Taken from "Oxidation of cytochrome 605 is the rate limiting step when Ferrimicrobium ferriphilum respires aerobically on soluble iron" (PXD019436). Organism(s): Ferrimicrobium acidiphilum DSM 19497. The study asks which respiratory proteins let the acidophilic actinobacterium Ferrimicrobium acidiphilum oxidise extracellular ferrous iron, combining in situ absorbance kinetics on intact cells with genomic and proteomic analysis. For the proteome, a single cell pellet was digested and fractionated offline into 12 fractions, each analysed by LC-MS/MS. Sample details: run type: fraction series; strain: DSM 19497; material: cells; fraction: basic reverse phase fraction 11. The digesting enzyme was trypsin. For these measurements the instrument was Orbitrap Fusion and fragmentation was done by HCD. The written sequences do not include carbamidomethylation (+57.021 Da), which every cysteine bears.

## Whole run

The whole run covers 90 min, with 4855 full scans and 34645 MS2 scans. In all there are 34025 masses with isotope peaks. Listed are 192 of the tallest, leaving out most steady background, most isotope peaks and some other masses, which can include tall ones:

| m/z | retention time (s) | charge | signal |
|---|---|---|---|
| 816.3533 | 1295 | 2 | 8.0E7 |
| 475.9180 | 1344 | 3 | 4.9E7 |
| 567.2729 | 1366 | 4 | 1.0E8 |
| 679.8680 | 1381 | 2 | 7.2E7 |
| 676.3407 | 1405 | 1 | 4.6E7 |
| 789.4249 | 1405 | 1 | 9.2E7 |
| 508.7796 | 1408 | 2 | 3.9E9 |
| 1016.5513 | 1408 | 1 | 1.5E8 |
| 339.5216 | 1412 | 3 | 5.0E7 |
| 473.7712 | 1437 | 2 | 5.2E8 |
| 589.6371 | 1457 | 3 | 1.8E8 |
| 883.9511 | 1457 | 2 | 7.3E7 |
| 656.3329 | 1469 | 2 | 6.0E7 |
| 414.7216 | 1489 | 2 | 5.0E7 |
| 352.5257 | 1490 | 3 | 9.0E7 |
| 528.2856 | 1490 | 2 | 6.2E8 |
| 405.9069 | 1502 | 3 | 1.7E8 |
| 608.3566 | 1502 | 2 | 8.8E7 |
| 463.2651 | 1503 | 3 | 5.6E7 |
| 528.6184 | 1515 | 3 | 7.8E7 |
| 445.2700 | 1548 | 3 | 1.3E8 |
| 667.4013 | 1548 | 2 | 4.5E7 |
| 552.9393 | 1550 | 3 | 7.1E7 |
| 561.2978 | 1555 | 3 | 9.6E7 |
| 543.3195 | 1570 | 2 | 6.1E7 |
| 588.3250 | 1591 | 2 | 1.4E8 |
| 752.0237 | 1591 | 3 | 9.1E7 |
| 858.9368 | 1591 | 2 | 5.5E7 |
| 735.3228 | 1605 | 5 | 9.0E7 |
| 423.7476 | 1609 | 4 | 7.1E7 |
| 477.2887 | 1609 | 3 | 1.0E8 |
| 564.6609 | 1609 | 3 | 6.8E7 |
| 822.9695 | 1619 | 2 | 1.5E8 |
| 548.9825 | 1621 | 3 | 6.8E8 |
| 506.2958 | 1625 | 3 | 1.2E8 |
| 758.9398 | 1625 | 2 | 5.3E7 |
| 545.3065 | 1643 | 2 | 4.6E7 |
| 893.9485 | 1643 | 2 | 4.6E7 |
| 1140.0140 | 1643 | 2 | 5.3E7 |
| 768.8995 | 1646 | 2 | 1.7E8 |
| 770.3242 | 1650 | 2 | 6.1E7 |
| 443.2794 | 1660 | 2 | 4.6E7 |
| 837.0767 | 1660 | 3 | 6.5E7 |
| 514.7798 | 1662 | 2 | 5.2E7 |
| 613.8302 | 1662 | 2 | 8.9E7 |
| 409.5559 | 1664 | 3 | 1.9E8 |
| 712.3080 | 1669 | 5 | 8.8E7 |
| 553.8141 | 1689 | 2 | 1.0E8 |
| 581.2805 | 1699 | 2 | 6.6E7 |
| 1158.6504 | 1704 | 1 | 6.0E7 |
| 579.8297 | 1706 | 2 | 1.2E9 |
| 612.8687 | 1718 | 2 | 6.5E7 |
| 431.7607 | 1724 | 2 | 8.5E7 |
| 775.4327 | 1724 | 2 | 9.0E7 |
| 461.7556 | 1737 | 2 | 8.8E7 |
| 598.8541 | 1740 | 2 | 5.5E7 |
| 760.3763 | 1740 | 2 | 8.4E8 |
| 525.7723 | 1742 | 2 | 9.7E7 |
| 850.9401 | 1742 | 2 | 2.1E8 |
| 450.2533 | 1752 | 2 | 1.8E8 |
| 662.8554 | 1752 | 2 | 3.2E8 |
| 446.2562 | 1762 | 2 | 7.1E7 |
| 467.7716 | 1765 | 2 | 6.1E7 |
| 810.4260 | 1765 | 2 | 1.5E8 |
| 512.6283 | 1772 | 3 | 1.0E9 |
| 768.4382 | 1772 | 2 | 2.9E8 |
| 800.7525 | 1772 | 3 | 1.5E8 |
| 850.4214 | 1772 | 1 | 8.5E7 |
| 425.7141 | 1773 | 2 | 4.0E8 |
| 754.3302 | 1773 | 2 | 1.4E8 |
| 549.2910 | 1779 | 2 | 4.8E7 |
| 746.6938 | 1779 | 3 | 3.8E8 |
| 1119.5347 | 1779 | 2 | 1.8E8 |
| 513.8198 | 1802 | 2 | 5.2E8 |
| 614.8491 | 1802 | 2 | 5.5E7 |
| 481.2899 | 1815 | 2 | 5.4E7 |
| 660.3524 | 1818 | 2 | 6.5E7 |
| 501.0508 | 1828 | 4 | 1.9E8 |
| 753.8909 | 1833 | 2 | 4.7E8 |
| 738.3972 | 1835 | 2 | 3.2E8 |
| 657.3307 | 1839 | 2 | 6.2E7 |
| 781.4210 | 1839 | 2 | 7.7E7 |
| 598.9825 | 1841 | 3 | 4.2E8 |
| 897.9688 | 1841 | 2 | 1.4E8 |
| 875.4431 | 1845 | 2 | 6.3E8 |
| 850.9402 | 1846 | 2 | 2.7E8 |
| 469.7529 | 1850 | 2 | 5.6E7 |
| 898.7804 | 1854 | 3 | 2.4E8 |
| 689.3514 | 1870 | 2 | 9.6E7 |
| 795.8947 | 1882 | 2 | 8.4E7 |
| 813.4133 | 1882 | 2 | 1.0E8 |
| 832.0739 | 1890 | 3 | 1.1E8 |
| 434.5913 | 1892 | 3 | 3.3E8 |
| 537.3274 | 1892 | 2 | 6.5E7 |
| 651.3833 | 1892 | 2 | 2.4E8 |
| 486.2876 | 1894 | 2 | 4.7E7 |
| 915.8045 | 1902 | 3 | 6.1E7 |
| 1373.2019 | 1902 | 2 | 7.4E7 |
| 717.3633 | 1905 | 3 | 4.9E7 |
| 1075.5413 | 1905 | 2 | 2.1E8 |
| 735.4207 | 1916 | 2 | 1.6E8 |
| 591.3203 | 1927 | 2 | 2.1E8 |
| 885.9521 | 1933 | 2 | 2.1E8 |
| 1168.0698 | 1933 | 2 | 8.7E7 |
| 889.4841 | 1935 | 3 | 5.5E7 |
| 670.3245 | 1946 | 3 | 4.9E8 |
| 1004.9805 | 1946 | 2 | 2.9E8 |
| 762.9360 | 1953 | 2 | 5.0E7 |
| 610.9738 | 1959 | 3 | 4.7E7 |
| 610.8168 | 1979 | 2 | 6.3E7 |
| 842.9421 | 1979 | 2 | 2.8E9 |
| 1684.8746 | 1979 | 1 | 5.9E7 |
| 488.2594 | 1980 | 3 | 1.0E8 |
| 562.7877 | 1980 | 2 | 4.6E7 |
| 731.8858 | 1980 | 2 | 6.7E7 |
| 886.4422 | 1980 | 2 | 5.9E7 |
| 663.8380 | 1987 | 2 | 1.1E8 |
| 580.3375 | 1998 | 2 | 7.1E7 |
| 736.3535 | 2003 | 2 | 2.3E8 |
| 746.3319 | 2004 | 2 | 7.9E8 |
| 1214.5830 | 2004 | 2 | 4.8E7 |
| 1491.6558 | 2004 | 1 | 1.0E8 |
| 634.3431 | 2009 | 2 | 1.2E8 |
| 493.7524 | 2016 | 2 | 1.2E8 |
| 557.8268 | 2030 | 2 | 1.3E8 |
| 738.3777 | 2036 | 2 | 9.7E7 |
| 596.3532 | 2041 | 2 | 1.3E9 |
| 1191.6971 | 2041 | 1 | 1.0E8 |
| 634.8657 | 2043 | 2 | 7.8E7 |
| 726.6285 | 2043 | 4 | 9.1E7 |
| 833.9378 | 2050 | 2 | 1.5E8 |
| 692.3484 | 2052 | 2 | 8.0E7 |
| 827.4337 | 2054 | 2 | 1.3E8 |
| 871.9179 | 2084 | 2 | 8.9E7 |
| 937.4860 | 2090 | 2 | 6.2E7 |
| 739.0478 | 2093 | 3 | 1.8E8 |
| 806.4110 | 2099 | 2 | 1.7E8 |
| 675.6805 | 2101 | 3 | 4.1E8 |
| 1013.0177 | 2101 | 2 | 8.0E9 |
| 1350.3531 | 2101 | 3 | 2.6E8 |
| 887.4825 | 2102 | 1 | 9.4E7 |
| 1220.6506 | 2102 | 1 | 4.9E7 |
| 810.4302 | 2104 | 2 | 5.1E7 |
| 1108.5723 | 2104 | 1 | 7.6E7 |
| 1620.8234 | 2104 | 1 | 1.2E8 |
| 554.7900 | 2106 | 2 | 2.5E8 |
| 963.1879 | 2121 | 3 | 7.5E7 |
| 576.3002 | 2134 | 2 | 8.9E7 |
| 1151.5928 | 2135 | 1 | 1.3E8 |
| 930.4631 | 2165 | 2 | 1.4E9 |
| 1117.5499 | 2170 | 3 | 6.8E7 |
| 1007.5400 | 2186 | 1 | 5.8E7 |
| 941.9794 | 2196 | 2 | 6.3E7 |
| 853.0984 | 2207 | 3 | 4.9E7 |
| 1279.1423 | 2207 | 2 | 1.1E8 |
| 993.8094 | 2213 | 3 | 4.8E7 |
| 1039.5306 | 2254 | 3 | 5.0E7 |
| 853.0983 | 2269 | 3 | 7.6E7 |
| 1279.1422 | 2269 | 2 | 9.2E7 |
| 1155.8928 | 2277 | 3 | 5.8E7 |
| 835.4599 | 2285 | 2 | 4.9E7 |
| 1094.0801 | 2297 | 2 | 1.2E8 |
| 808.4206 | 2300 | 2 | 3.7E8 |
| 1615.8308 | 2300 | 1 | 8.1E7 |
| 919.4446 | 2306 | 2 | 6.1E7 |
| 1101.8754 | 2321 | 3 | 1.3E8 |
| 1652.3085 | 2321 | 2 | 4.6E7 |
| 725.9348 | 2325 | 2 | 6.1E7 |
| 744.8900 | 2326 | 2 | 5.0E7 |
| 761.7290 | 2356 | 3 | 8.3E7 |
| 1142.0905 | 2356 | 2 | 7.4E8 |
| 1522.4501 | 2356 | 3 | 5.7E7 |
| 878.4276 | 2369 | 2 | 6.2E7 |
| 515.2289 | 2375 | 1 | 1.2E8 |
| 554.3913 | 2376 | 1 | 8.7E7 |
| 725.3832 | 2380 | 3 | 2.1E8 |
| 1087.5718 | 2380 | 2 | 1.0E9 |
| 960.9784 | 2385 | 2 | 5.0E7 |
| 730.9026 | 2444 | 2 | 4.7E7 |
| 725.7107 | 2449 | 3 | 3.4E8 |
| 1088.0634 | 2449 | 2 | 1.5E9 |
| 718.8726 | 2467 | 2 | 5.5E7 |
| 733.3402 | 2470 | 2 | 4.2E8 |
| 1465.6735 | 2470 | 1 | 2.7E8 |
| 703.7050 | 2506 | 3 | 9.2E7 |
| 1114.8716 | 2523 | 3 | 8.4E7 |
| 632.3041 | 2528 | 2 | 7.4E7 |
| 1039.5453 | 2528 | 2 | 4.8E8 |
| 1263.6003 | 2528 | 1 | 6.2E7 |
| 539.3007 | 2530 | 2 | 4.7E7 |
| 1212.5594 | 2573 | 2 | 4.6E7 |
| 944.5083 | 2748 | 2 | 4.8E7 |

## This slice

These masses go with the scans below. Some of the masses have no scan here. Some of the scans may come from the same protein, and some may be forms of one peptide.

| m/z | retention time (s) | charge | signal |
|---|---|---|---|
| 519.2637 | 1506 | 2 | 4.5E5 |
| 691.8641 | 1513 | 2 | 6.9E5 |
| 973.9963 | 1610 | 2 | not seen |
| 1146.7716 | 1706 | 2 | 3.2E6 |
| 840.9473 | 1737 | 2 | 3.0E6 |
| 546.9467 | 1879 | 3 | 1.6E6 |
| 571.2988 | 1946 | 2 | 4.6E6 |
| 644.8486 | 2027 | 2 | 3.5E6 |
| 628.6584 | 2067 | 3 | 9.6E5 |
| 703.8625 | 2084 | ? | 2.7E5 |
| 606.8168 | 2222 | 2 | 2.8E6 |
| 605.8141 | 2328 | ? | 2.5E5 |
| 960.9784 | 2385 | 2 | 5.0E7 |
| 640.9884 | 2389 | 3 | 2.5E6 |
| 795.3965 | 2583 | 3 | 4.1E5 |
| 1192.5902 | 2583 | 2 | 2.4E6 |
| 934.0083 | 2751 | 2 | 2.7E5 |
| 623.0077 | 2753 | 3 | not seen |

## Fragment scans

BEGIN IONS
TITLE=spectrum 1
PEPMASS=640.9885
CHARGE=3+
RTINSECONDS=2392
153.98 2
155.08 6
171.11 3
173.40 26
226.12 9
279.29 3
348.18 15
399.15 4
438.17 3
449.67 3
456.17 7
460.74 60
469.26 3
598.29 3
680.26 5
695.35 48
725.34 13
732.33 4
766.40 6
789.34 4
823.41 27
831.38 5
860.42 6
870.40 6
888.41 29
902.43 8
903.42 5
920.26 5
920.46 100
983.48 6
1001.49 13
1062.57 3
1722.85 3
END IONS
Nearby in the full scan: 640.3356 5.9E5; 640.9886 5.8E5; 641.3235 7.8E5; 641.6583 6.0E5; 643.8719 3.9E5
Candidate peptides:
* VAVGPGEDYLPGAPEFFR [confident]
Protein: cysteine-S-conjugate beta-lyase (patB, A0A0D8FX10)
Annotation: 155.08 (int(GP)) | 171.11 (b2) | 226.12 (int(PGA)) | 348.18 (y5++) | 399.15 (int(PGED)) | 460.74 (y8++) | 469.26 (y3) | 598.29 (y4) | 695.35 (y5) | 725.34 (b8) | 766.40 (y6) | 823.41 (y7) | 860.42 (a9) | 870.40 (b9-H2O) | 888.41 (b9) | 902.43 (y17-H2O++) | 920.46 (y8) | 983.48 (b10-H2O) | 1001.49 (b10)

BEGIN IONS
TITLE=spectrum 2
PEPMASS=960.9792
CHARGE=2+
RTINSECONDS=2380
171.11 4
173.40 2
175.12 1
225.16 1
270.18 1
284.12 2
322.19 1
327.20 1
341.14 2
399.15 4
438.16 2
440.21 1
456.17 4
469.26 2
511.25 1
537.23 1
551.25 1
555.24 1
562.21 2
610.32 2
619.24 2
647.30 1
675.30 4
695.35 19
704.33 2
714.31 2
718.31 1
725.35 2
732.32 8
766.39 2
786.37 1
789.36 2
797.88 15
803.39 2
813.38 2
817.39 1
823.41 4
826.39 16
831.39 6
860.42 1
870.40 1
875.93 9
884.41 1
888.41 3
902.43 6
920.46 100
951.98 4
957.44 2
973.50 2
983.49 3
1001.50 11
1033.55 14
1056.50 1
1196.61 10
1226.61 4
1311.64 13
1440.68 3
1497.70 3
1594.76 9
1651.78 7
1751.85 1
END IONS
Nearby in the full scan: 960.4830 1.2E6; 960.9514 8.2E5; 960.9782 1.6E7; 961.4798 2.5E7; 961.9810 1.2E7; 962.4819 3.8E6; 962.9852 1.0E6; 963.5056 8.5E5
The same neutral mass as scan 1, at another charge and at about the same time. Recurring here: that scan's b8, b9, b10, y3, y5, y6, y7 and y8.
Candidate peptides:
* VAVGPGEDYLPGAPEFFR [confident]
Protein: cysteine-S-conjugate beta-lyase (patB, A0A0D8FX10)
Annotation: 171.11 (b2) | 175.12 (y1) | 270.18 (b3) | 284.12 (int(PGE)) | 322.19 (y2) | 327.20 (b4) | 341.14 (int(GPGE)) | 399.15 (int(PGED)) | 469.26 (y3) | 562.21 (int(PGEDY)) | 610.32 (b7) | 675.30 (int(PGEDYL)) | 695.35 (y5) | 725.35 (b8) | 766.39 (y6) | 797.88 (y14++) | 817.39 (y15-H2O++) | 823.41 (y7) | 826.39 (y15++) | 860.42 (a9) | 870.40 (b9-H2O) | 875.93 (y16++) | 888.41 (b9) | 920.46 (y8) | 951.98 (precursor-H2O++) | 973.50 (a10) | 983.49 (b10-H2O) | 1001.50 (b10) | 1033.55 (y9) | 1196.61 (y10) | 1226.61 (b13) | 1311.64 (y11) | 1440.68 (y12) | 1497.70 (y13) | 1594.76 (y14) | 1651.78 (y15)

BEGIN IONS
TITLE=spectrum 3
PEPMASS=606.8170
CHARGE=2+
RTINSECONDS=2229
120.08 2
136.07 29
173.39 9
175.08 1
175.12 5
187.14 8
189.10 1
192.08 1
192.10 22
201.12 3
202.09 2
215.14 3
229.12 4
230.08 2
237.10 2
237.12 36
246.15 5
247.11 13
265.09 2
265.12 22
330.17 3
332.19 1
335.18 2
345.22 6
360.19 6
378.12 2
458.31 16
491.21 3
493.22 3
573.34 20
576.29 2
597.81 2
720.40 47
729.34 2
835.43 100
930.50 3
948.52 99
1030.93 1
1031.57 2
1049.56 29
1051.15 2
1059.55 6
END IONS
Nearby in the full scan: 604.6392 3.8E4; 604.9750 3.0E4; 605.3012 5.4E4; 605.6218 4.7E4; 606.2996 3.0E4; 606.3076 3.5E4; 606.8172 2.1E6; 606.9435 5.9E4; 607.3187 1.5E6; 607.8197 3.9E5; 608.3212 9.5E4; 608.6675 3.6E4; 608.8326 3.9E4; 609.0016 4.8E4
Candidate peptides:
* YTIDFDLVAR [confident]
Protein: cysteine-S-conjugate beta-lyase (patB, A0A0D8FX10)
Annotation: 120.08 (imm(F)) | 136.07 (imm(Y)) | 175.12 (y1) | 187.14 (int(TI-CO)) | 201.12 (int(ID-CO)) | 215.14 (int(TI)) | 229.12 (int(ID)) | 237.12 (a2) | 246.15 (y2) | 247.11 (b2-H2O) | 265.12 (b2) | 330.17 (int(TID)) | 345.22 (y3) | 360.19 (b3-H2O) | 458.31 (y4) | 491.21 (int(IDFD)) | 493.22 (b4) | 573.34 (y5) | 597.81 (precursor-H2O++) | 720.40 (y6) | 835.43 (y7) | 930.50 (y8-H2O) | 948.52 (y8) | 1031.57 (y9-H2O) | 1049.56 (y9)

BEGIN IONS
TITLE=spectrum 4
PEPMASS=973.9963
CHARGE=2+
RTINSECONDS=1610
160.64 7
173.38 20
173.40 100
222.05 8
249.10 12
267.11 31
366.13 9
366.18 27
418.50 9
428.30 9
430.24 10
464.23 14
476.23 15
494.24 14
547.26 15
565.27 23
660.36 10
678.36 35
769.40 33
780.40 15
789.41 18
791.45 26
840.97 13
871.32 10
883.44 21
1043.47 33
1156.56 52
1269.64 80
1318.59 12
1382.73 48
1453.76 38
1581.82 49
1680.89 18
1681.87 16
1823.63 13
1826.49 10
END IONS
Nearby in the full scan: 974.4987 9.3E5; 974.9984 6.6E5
Candidate peptides:
* EHVQAIILCNPQNPTGR [confident]
Protein: cysteine-S-conjugate beta-lyase (patB, A0A0D8FX10)
Annotation: 249.10 (b2-H2O) | 267.11 (b2) | 366.18 (b3) | 430.24 (y4) | 476.23 (b4-H2O) | 494.24 (b4) | 547.26 (b5-H2O) | 565.27 (b5) | 660.36 (b6-H2O) | 678.36 (b6) | 769.40 (y7) | 883.44 (y8) | 1043.47 (y9) | 1156.56 (y10) | 1269.64 (y11) | 1382.73 (y12) | 1453.76 (y13) | 1581.82 (y14) | 1680.89 (y15)

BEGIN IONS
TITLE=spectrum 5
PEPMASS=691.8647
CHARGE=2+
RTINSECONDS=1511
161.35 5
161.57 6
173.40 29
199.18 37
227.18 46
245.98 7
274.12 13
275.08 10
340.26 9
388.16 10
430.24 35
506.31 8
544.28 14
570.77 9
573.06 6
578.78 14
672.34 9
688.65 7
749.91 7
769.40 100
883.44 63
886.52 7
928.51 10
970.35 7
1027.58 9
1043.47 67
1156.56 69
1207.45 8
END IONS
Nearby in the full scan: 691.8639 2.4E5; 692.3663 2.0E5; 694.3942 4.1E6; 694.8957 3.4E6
Compared with scan 4, this peptide measures about 564.26 Da lighter. Recurring here: scan 4's y4, y7, y8, y9 and y10.
Candidate peptides:
* IILCNPQNPTGR [confident]
Protein: cysteine-S-conjugate beta-lyase (patB, A0A0D8FX10)
Annotation: 199.18 (a2) | 227.18 (b2) | 274.12 (int(LC)) | 275.08 (int(CN)) | 340.26 (b3) | 430.24 (y4) | 544.28 (y5) | 578.78 (y10++) | 672.34 (y6) | 769.40 (y7) | 883.44 (y8) | 1043.47 (y9) | 1156.56 (y10)

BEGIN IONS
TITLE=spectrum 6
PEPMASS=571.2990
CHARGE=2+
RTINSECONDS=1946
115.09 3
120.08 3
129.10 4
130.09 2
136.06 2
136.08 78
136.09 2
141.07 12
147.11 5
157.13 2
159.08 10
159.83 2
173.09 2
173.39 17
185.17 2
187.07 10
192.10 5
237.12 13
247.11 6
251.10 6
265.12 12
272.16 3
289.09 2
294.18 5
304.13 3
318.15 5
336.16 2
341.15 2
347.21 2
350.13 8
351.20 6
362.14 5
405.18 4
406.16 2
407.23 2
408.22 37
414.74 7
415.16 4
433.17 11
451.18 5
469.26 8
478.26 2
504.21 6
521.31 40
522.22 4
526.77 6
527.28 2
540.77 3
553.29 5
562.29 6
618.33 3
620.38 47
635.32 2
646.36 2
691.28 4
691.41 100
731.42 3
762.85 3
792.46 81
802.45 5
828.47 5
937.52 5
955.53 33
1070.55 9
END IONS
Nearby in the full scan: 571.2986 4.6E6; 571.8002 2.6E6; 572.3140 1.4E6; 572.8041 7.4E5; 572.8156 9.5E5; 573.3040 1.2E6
Candidate peptides:
* ADYTAVIGGFK [confident]
Protein: ADP-dependent (S)-NAD(P)H-hydrate dehydratase (nnr, A0A0D8FWW0)
Annotation: 120.08 (imm(F)) | 129.10 (y1-H2O) | 130.09 (y1-NH3) | 136.08 (imm(Y)) | 147.11 (y1) | 159.08 (a2) | 173.09 (int(TA)) | 187.07 (b2) | 237.12 (int(YT-CO)) | 247.11 (int(YT-H2O)) | 265.12 (int(YT)) | 272.16 (int(TAV)) | 294.18 (y2) | 318.15 (int(YTA-H2O)) | 336.16 (int(YTA)) | 350.13 (b3) | 351.20 (y3) | 408.22 (y4) | 433.17 (b4-H2O) | 451.18 (b4) | 469.26 (y9-H2O++) | 478.26 (y9++) | 504.21 (b5-H2O) | 521.31 (y5) | 522.22 (b5) | 526.77 (y10-H2O++) | 562.29 (precursor-H2O++) | 620.38 (y6) | 691.41 (y7) | 792.46 (y8) | 937.52 (y9-H2O) | 955.53 (y9) | 1070.55 (y10)

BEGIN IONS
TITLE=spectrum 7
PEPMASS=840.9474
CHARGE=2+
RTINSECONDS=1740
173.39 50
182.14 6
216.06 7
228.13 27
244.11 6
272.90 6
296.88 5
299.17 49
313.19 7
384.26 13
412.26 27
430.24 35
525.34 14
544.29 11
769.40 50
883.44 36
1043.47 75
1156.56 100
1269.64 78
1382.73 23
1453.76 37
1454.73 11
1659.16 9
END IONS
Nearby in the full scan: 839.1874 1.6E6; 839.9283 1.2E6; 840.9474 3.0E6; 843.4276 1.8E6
Against scan 4, the neutral mass is about 266.10 Da lighter. The peaks in common include that scan's y4, y7, y8, y9, y10, y11, y12 and y13. Shifted by that mass: scan 4's b4 to 228.13 (b2 here), b5 to 299.17 (b3 here), b6 to 412.26 (b4 here).
Candidate peptides:
* VQAIILCNPQNPTGR [confident]
Protein: cysteine-S-conjugate beta-lyase (patB, A0A0D8FX10)
Annotation: 228.13 (b2) | 299.17 (b3) | 313.19 (int(QAI)) | 384.26 (a4) | 412.26 (b4) | 430.24 (y4) | 525.34 (b5) | 544.29 (y5) | 769.40 (y7) | 883.44 (y8) | 1043.47 (y9) | 1156.56 (y10) | 1269.64 (y11) | 1382.73 (y12) | 1453.76 (y13)

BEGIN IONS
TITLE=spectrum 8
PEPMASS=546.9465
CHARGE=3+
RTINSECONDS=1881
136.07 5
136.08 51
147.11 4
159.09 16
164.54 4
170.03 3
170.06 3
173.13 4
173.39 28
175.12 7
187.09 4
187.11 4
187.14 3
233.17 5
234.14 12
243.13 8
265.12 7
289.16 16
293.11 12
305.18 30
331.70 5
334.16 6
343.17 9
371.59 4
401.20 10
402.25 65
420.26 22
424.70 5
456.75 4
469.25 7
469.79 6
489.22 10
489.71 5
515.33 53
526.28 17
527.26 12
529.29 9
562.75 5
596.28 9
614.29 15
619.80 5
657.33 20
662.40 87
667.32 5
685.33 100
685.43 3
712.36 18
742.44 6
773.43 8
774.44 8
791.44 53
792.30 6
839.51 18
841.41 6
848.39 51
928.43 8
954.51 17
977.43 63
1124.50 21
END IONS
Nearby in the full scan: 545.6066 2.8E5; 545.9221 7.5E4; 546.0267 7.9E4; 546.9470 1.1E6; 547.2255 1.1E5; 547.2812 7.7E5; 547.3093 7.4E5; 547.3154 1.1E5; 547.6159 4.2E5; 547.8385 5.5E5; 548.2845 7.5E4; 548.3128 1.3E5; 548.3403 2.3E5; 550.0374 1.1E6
Candidate peptides:
* RPSGQ(deam)SAYEFLLNR [fairly confident]
Protein: cysteine-S-conjugate beta-lyase (patB, A0A0D8FX10)
Annotation: 136.08 (imm(Y)) | 175.12 (y1) | 265.12 (int(YE-CO)) | 289.16 (y2) | 293.11 (int(YE)) | 331.70 (y5++) | 334.16 (b7-H2O++) | 343.17 (b7++) | 402.25 (y3) | 424.70 (b8++) | 489.22 (b9++) | 515.33 (y4) | 562.75 (b10++) | 596.28 (b6-H2O) | 614.29 (b6) | 657.33 (a7) | 662.40 (y5) | 667.32 (b7-H2O) | 685.33 (b7) | 773.43 (y6-H2O) | 791.44 (y6) | 848.39 (b8) | 954.51 (y7) | 977.43 (b9) | 1124.50 (b10)

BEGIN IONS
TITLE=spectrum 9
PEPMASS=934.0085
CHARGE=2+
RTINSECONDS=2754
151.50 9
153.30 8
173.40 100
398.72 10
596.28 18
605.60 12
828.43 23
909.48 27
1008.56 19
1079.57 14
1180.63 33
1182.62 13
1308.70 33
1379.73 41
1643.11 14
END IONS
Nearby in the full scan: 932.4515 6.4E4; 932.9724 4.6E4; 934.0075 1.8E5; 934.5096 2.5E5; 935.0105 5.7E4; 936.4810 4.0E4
Candidate peptides:
* VGFALAQTAVSLLGGSYGR [fairly confident]
Protein: ADP-dependent (S)-NAD(P)H-hydrate dehydratase (nnr, A0A0D8FWW0)
Annotation: 596.28 (y6) | 909.48 (y9) | 1008.56 (y10) | 1079.57 (y11) | 1180.63 (y12) | 1308.70 (y13) | 1379.73 (y14)

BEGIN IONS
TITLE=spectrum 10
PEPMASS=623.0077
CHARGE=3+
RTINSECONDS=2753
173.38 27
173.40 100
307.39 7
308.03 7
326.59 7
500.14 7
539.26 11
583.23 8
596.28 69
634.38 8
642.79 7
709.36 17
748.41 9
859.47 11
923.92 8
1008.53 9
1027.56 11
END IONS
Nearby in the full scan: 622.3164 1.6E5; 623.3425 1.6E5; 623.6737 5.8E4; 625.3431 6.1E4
Candidate peptides:
* VGFALAQTAVSLLGGSYGR [tentative]
Protein: ADP-dependent (S)-NAD(P)H-hydrate dehydratase (nnr, A0A0D8FWW0), if the peptide is right
Annotation: 539.26 (y5) | 596.28 (y6) | 709.36 (y7) | 859.47 (b9) | 1008.53 (y10) | 1027.56 (b11-H2O)

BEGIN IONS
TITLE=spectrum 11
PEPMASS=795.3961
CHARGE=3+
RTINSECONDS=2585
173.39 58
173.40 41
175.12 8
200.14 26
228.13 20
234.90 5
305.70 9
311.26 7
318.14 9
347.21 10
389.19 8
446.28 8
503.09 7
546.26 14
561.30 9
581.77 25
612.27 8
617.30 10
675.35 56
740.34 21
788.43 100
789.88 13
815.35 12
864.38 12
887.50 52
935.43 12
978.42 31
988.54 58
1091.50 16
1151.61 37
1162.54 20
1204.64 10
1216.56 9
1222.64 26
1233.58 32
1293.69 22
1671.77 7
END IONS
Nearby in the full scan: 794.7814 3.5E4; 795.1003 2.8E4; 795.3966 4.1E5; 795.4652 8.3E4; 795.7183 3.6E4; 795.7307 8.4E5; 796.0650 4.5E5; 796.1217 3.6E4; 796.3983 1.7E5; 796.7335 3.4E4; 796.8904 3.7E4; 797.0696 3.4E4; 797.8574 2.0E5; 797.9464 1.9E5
Candidate peptides:
* NIGADSAGEYIAAYTVINDVTAR [confident]
Protein: Ureidoglycolate lyase (FEAC_17270, A0A0D8FT94)
Annotation: 175.12 (y1) | 200.14 (a2) | 228.13 (b2) | 347.21 (y3) | 446.28 (y4) | 561.30 (y5) | 612.27 (b7-NH3) | 675.35 (y6) | 788.43 (y7) | 815.35 (b9) | 887.50 (y8) | 978.42 (b10) | 988.54 (y9) | 1091.50 (b11) | 1151.61 (y10) | 1162.54 (b12) | 1204.64 (y11-H2O) | 1216.56 (b13-NH3) | 1222.64 (y11) | 1233.58 (b13) | 1293.69 (y12)

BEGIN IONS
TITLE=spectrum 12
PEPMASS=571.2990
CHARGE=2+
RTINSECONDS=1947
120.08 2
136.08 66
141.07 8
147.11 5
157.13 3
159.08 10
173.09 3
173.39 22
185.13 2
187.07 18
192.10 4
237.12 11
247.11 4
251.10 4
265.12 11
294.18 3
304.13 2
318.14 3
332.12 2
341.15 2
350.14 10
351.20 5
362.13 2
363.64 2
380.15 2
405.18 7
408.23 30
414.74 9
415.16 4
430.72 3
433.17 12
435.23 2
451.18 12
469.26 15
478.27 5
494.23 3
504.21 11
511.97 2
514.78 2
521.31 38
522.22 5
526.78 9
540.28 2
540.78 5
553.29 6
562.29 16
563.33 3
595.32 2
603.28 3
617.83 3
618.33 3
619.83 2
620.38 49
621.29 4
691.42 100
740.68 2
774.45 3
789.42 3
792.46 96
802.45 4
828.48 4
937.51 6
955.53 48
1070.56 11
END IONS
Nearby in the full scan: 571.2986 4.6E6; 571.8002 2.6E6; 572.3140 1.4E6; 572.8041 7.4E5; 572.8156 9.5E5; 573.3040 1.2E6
Same precursor as scan 6 and at about the same time. The peaks in common include scan 6's y4, y5, y6, y7, y8, y9, y9++ and y10.
Candidate peptides:
* ADYTAVIGGFK [confident]
Protein: ADP-dependent (S)-NAD(P)H-hydrate dehydratase (nnr, A0A0D8FWW0)
Annotation: 120.08 (imm(F)) | 136.08 (imm(Y)) | 147.11 (y1) | 159.08 (a2) | 173.09 (int(TA)) | 187.07 (b2) | 237.12 (int(YT-CO)) | 247.11 (int(YT-H2O)) | 265.12 (int(YT)) | 294.18 (y2) | 332.12 (b3-H2O) | 350.14 (b3) | 351.20 (y3) | 380.15 (int(DYT)) | 408.23 (y4) | 433.17 (b4-H2O) | 435.23 (int(YTAV)) | 451.18 (b4) | 469.26 (y9-H2O++) | 478.27 (y9++) | 494.23 (a5) | 504.21 (b5-H2O) | 521.31 (y5) | 522.22 (b5) | 526.78 (y10-H2O++) | 562.29 (precursor-H2O++) | 603.28 (b6-H2O) | 620.38 (y6) | 621.29 (b6) | 691.42 (y7) | 774.45 (y8-H2O) | 792.46 (y8) | 937.51 (y9-H2O) | 955.53 (y9) | 1070.56 (y10)

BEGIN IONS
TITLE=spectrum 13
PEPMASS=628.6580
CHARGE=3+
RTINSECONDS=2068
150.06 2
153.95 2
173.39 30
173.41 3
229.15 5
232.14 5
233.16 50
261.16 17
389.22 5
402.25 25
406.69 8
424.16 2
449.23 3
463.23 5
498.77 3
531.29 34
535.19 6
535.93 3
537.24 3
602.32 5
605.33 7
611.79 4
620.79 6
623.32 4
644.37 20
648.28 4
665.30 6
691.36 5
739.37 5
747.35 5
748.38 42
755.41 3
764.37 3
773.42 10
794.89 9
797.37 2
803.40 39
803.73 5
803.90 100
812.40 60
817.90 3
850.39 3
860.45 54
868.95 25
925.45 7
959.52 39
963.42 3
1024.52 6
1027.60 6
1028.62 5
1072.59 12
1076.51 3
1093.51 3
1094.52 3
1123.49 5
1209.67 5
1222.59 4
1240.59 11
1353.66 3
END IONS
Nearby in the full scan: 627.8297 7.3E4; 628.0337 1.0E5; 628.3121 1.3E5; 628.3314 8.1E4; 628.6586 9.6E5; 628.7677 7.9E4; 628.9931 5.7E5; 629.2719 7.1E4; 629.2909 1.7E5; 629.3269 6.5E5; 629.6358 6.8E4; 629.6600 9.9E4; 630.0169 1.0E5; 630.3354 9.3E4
Candidate peptides:
* FLQNGDHIVSEIEGIGR [confident]
Protein: Ureidoglycolate lyase (FEAC_17270, A0A0D8FT94)
Annotation: 232.14 (y2) | 233.16 (a2) | 261.16 (b2) | 389.22 (b3) | 402.25 (y4) | 406.69 (b7++) | 463.23 (b8++) | 531.29 (y5) | 605.33 (y11++) | 611.79 (b11-H2O++) | 644.37 (y6) | 691.36 (y13++) | 739.37 (y14-H2O++) | 748.38 (y14++) | 755.41 (y7-H2O) | 773.42 (y7) | 803.40 (y15-H2O++) | 803.90 (y15-NH3++) | 812.40 (y15++) | 860.45 (y8) | 868.95 (y16++) | 925.45 (b8) | 959.52 (y9) | 1024.52 (b9) | 1072.59 (y10) | 1094.52 (b10-NH3) | 1222.59 (b11-H2O) | 1240.59 (b11)

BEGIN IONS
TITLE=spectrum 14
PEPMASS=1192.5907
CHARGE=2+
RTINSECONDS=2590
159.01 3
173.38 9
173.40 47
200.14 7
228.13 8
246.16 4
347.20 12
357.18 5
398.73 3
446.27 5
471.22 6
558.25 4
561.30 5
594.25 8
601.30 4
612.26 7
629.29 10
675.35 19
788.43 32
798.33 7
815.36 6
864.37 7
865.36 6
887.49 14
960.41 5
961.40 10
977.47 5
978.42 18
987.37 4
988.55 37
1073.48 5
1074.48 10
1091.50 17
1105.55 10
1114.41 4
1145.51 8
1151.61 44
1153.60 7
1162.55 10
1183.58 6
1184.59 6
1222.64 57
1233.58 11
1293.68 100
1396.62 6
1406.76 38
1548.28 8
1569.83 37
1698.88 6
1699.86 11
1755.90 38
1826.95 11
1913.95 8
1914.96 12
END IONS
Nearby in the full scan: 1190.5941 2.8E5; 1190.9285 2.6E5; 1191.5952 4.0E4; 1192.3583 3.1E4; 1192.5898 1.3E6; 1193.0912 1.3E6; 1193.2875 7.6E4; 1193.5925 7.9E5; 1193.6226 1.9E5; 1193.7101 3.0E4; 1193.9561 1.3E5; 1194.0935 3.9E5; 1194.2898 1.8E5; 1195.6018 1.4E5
The same neutral mass as scan 11, in a different charge state and at about the same time. Recurring here: that scan's y5, y6, y7, y8, y9, y10, y11 and y12.
Candidate peptides:
* NIGADSAGEYIAAYTVINDVTAR [confident]
Protein: Ureidoglycolate lyase (FEAC_17270, A0A0D8FT94)
Annotation: 200.14 (a2) | 228.13 (b2) | 246.16 (y2) | 347.20 (y3) | 357.18 (int(IGAD)) | 446.27 (y4) | 471.22 (b5) | 558.25 (b6) | 561.30 (y5) | 601.30 (a7) | 612.26 (b7-NH3) | 629.29 (b7) | 675.35 (y6) | 788.43 (y7) | 798.33 (b9-NH3) | 815.36 (b9) | 887.49 (y8) | 960.41 (b10-H2O) | 961.40 (b10-NH3) | 978.42 (b10) | 988.55 (y9) | 1073.48 (b11-H2O) | 1074.48 (b11-NH3) | 1091.50 (b11) | 1145.51 (b12-NH3) | 1151.61 (y10) | 1162.55 (b12) | 1183.58 (precursor-H2O++) | 1222.64 (y11) | 1233.58 (b13) | 1293.68 (y12) | 1396.62 (b14) | 1406.76 (y13) | 1569.83 (y14) | 1698.88 (y15) | 1755.90 (y16) | 1826.95 (y17) | 1913.95 (y18) | 1914.96 (y18 13C)

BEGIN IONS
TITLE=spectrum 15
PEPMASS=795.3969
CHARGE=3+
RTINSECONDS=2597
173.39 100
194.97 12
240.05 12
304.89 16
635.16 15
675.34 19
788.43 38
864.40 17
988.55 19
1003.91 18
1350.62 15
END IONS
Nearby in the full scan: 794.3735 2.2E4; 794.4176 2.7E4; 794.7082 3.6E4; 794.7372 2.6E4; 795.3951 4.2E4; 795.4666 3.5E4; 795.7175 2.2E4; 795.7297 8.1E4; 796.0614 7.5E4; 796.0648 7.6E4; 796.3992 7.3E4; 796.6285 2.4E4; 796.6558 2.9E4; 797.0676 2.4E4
The same neutral mass as scan 14, at another charge and at about the same time. Recurring here: that scan's y6, y7 and y9.
Candidate peptides:
* NIGADSAGEYIAAYTVINDVTAR [tentative]
Protein: Ureidoglycolate lyase (FEAC_17270, A0A0D8FT94), if the peptide is right
Annotation: 675.34 (y6) | 788.43 (y7) | 988.55 (y9)

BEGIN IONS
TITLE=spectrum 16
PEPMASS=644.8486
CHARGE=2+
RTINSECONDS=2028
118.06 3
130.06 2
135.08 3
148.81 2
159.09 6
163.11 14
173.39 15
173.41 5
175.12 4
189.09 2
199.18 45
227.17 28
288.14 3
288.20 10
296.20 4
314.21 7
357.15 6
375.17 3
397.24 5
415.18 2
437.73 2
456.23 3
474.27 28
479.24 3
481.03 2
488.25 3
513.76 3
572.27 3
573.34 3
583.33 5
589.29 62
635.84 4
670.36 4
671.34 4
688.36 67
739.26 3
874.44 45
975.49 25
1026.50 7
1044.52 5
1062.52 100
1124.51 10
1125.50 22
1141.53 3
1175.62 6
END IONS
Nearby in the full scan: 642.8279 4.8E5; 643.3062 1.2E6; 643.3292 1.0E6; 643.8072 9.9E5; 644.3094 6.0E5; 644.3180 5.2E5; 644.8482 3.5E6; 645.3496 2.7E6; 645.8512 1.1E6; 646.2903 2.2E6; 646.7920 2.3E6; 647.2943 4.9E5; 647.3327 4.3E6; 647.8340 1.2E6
Candidate peptides:
* LLSTWVN(deam)GELR [confident]
Protein: Ureidoglycolate lyase (FEAC_17270, A0A0D8FT94)
Annotation: 159.09 (imm(W)) | 175.12 (y1) | 189.09 (int(ST)) | 199.18 (a2) | 227.17 (b2) | 288.14 (int(TW)) | 288.20 (y2) | 296.20 (b3-H2O) | 314.21 (b3) | 357.15 (int(STW-H2O)) | 375.17 (int(STW)) | 397.24 (b4-H2O) | 415.18 (int(N(deam)GEL)) | 437.73 (y7++) | 474.27 (y4) | 479.24 (y8-H2O++) | 488.25 (y8++) | 572.27 (y5-NH3) | 583.33 (b5-H2O) | 589.29 (y5) | 635.84 (precursor-H2O++) | 670.36 (y6-H2O) | 671.34 (y6-NH3) | 688.36 (y6) | 874.44 (y7) | 975.49 (y8) | 1044.52 (y9-H2O) | 1062.52 (y9) | 1175.62 (y10)

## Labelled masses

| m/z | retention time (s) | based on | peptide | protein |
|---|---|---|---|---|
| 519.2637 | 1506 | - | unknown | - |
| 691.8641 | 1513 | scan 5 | IILCNPQNPTGR | patB |
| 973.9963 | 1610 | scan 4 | EHVQAIILCNPQNPTGR | patB |
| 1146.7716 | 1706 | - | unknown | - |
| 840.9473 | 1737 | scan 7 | VQAIILCNPQNPTGR | patB |
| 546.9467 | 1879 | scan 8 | RPSGQ(deam)SAYEFLLNR | patB |
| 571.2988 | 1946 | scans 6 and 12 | ADYTAVIGGFK | nnr |
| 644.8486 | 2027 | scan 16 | LLSTWVN(deam)GELR | Ureidoglycolate lyase (A0A0D8FT94) |
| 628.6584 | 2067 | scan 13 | FLQNGDHIVSEIEGIGR | Ureidoglycolate lyase (A0A0D8FT94) |
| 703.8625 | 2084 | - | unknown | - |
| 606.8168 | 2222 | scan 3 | YTIDFDLVAR | patB |
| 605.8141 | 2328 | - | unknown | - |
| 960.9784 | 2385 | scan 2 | VAVGPGEDYLPGAPEFFR | patB |
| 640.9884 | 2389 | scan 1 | VAVGPGEDYLPGAPEFFR | patB |
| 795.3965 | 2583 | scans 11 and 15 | NIGADSAGEYIAAYTVINDVTAR | Ureidoglycolate lyase (A0A0D8FT94) |
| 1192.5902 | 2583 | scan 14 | NIGADSAGEYIAAYTVINDVTAR | Ureidoglycolate lyase (A0A0D8FT94) |
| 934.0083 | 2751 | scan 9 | VGFALAQTAVSLLGGSYGR | nnr |
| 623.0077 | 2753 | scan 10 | VGFALAQTAVSLLGGSYGR (uncertain) | nnr, if the peptide is right |

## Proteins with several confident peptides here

- Scans 1, 2, 3, 4, 5, 7 and 8: 6 peptides of cysteine-S-conjugate beta-lyase (patB, A0A0D8FX10). These scans cover residues 147-156, 161-177, 332-345 and 348-365 of its 389 residues.
- Scans 6, 9 and 12: 2 peptides of ADP-dependent (S)-NAD(P)H-hydrate dehydratase (nnr, A0A0D8FWW0). These scans cover residues 30-48 and 144-154 of its 466 residues. Scan 10 may belong here too.
- Scans 11, 13, 14 and 16: 3 peptides of Ureidoglycolate lyase (FEAC_17270, A0A0D8FT94). These scans cover residues 141-163, 201-211 and 259-275 of its 283 residues. Scan 15 may belong here too.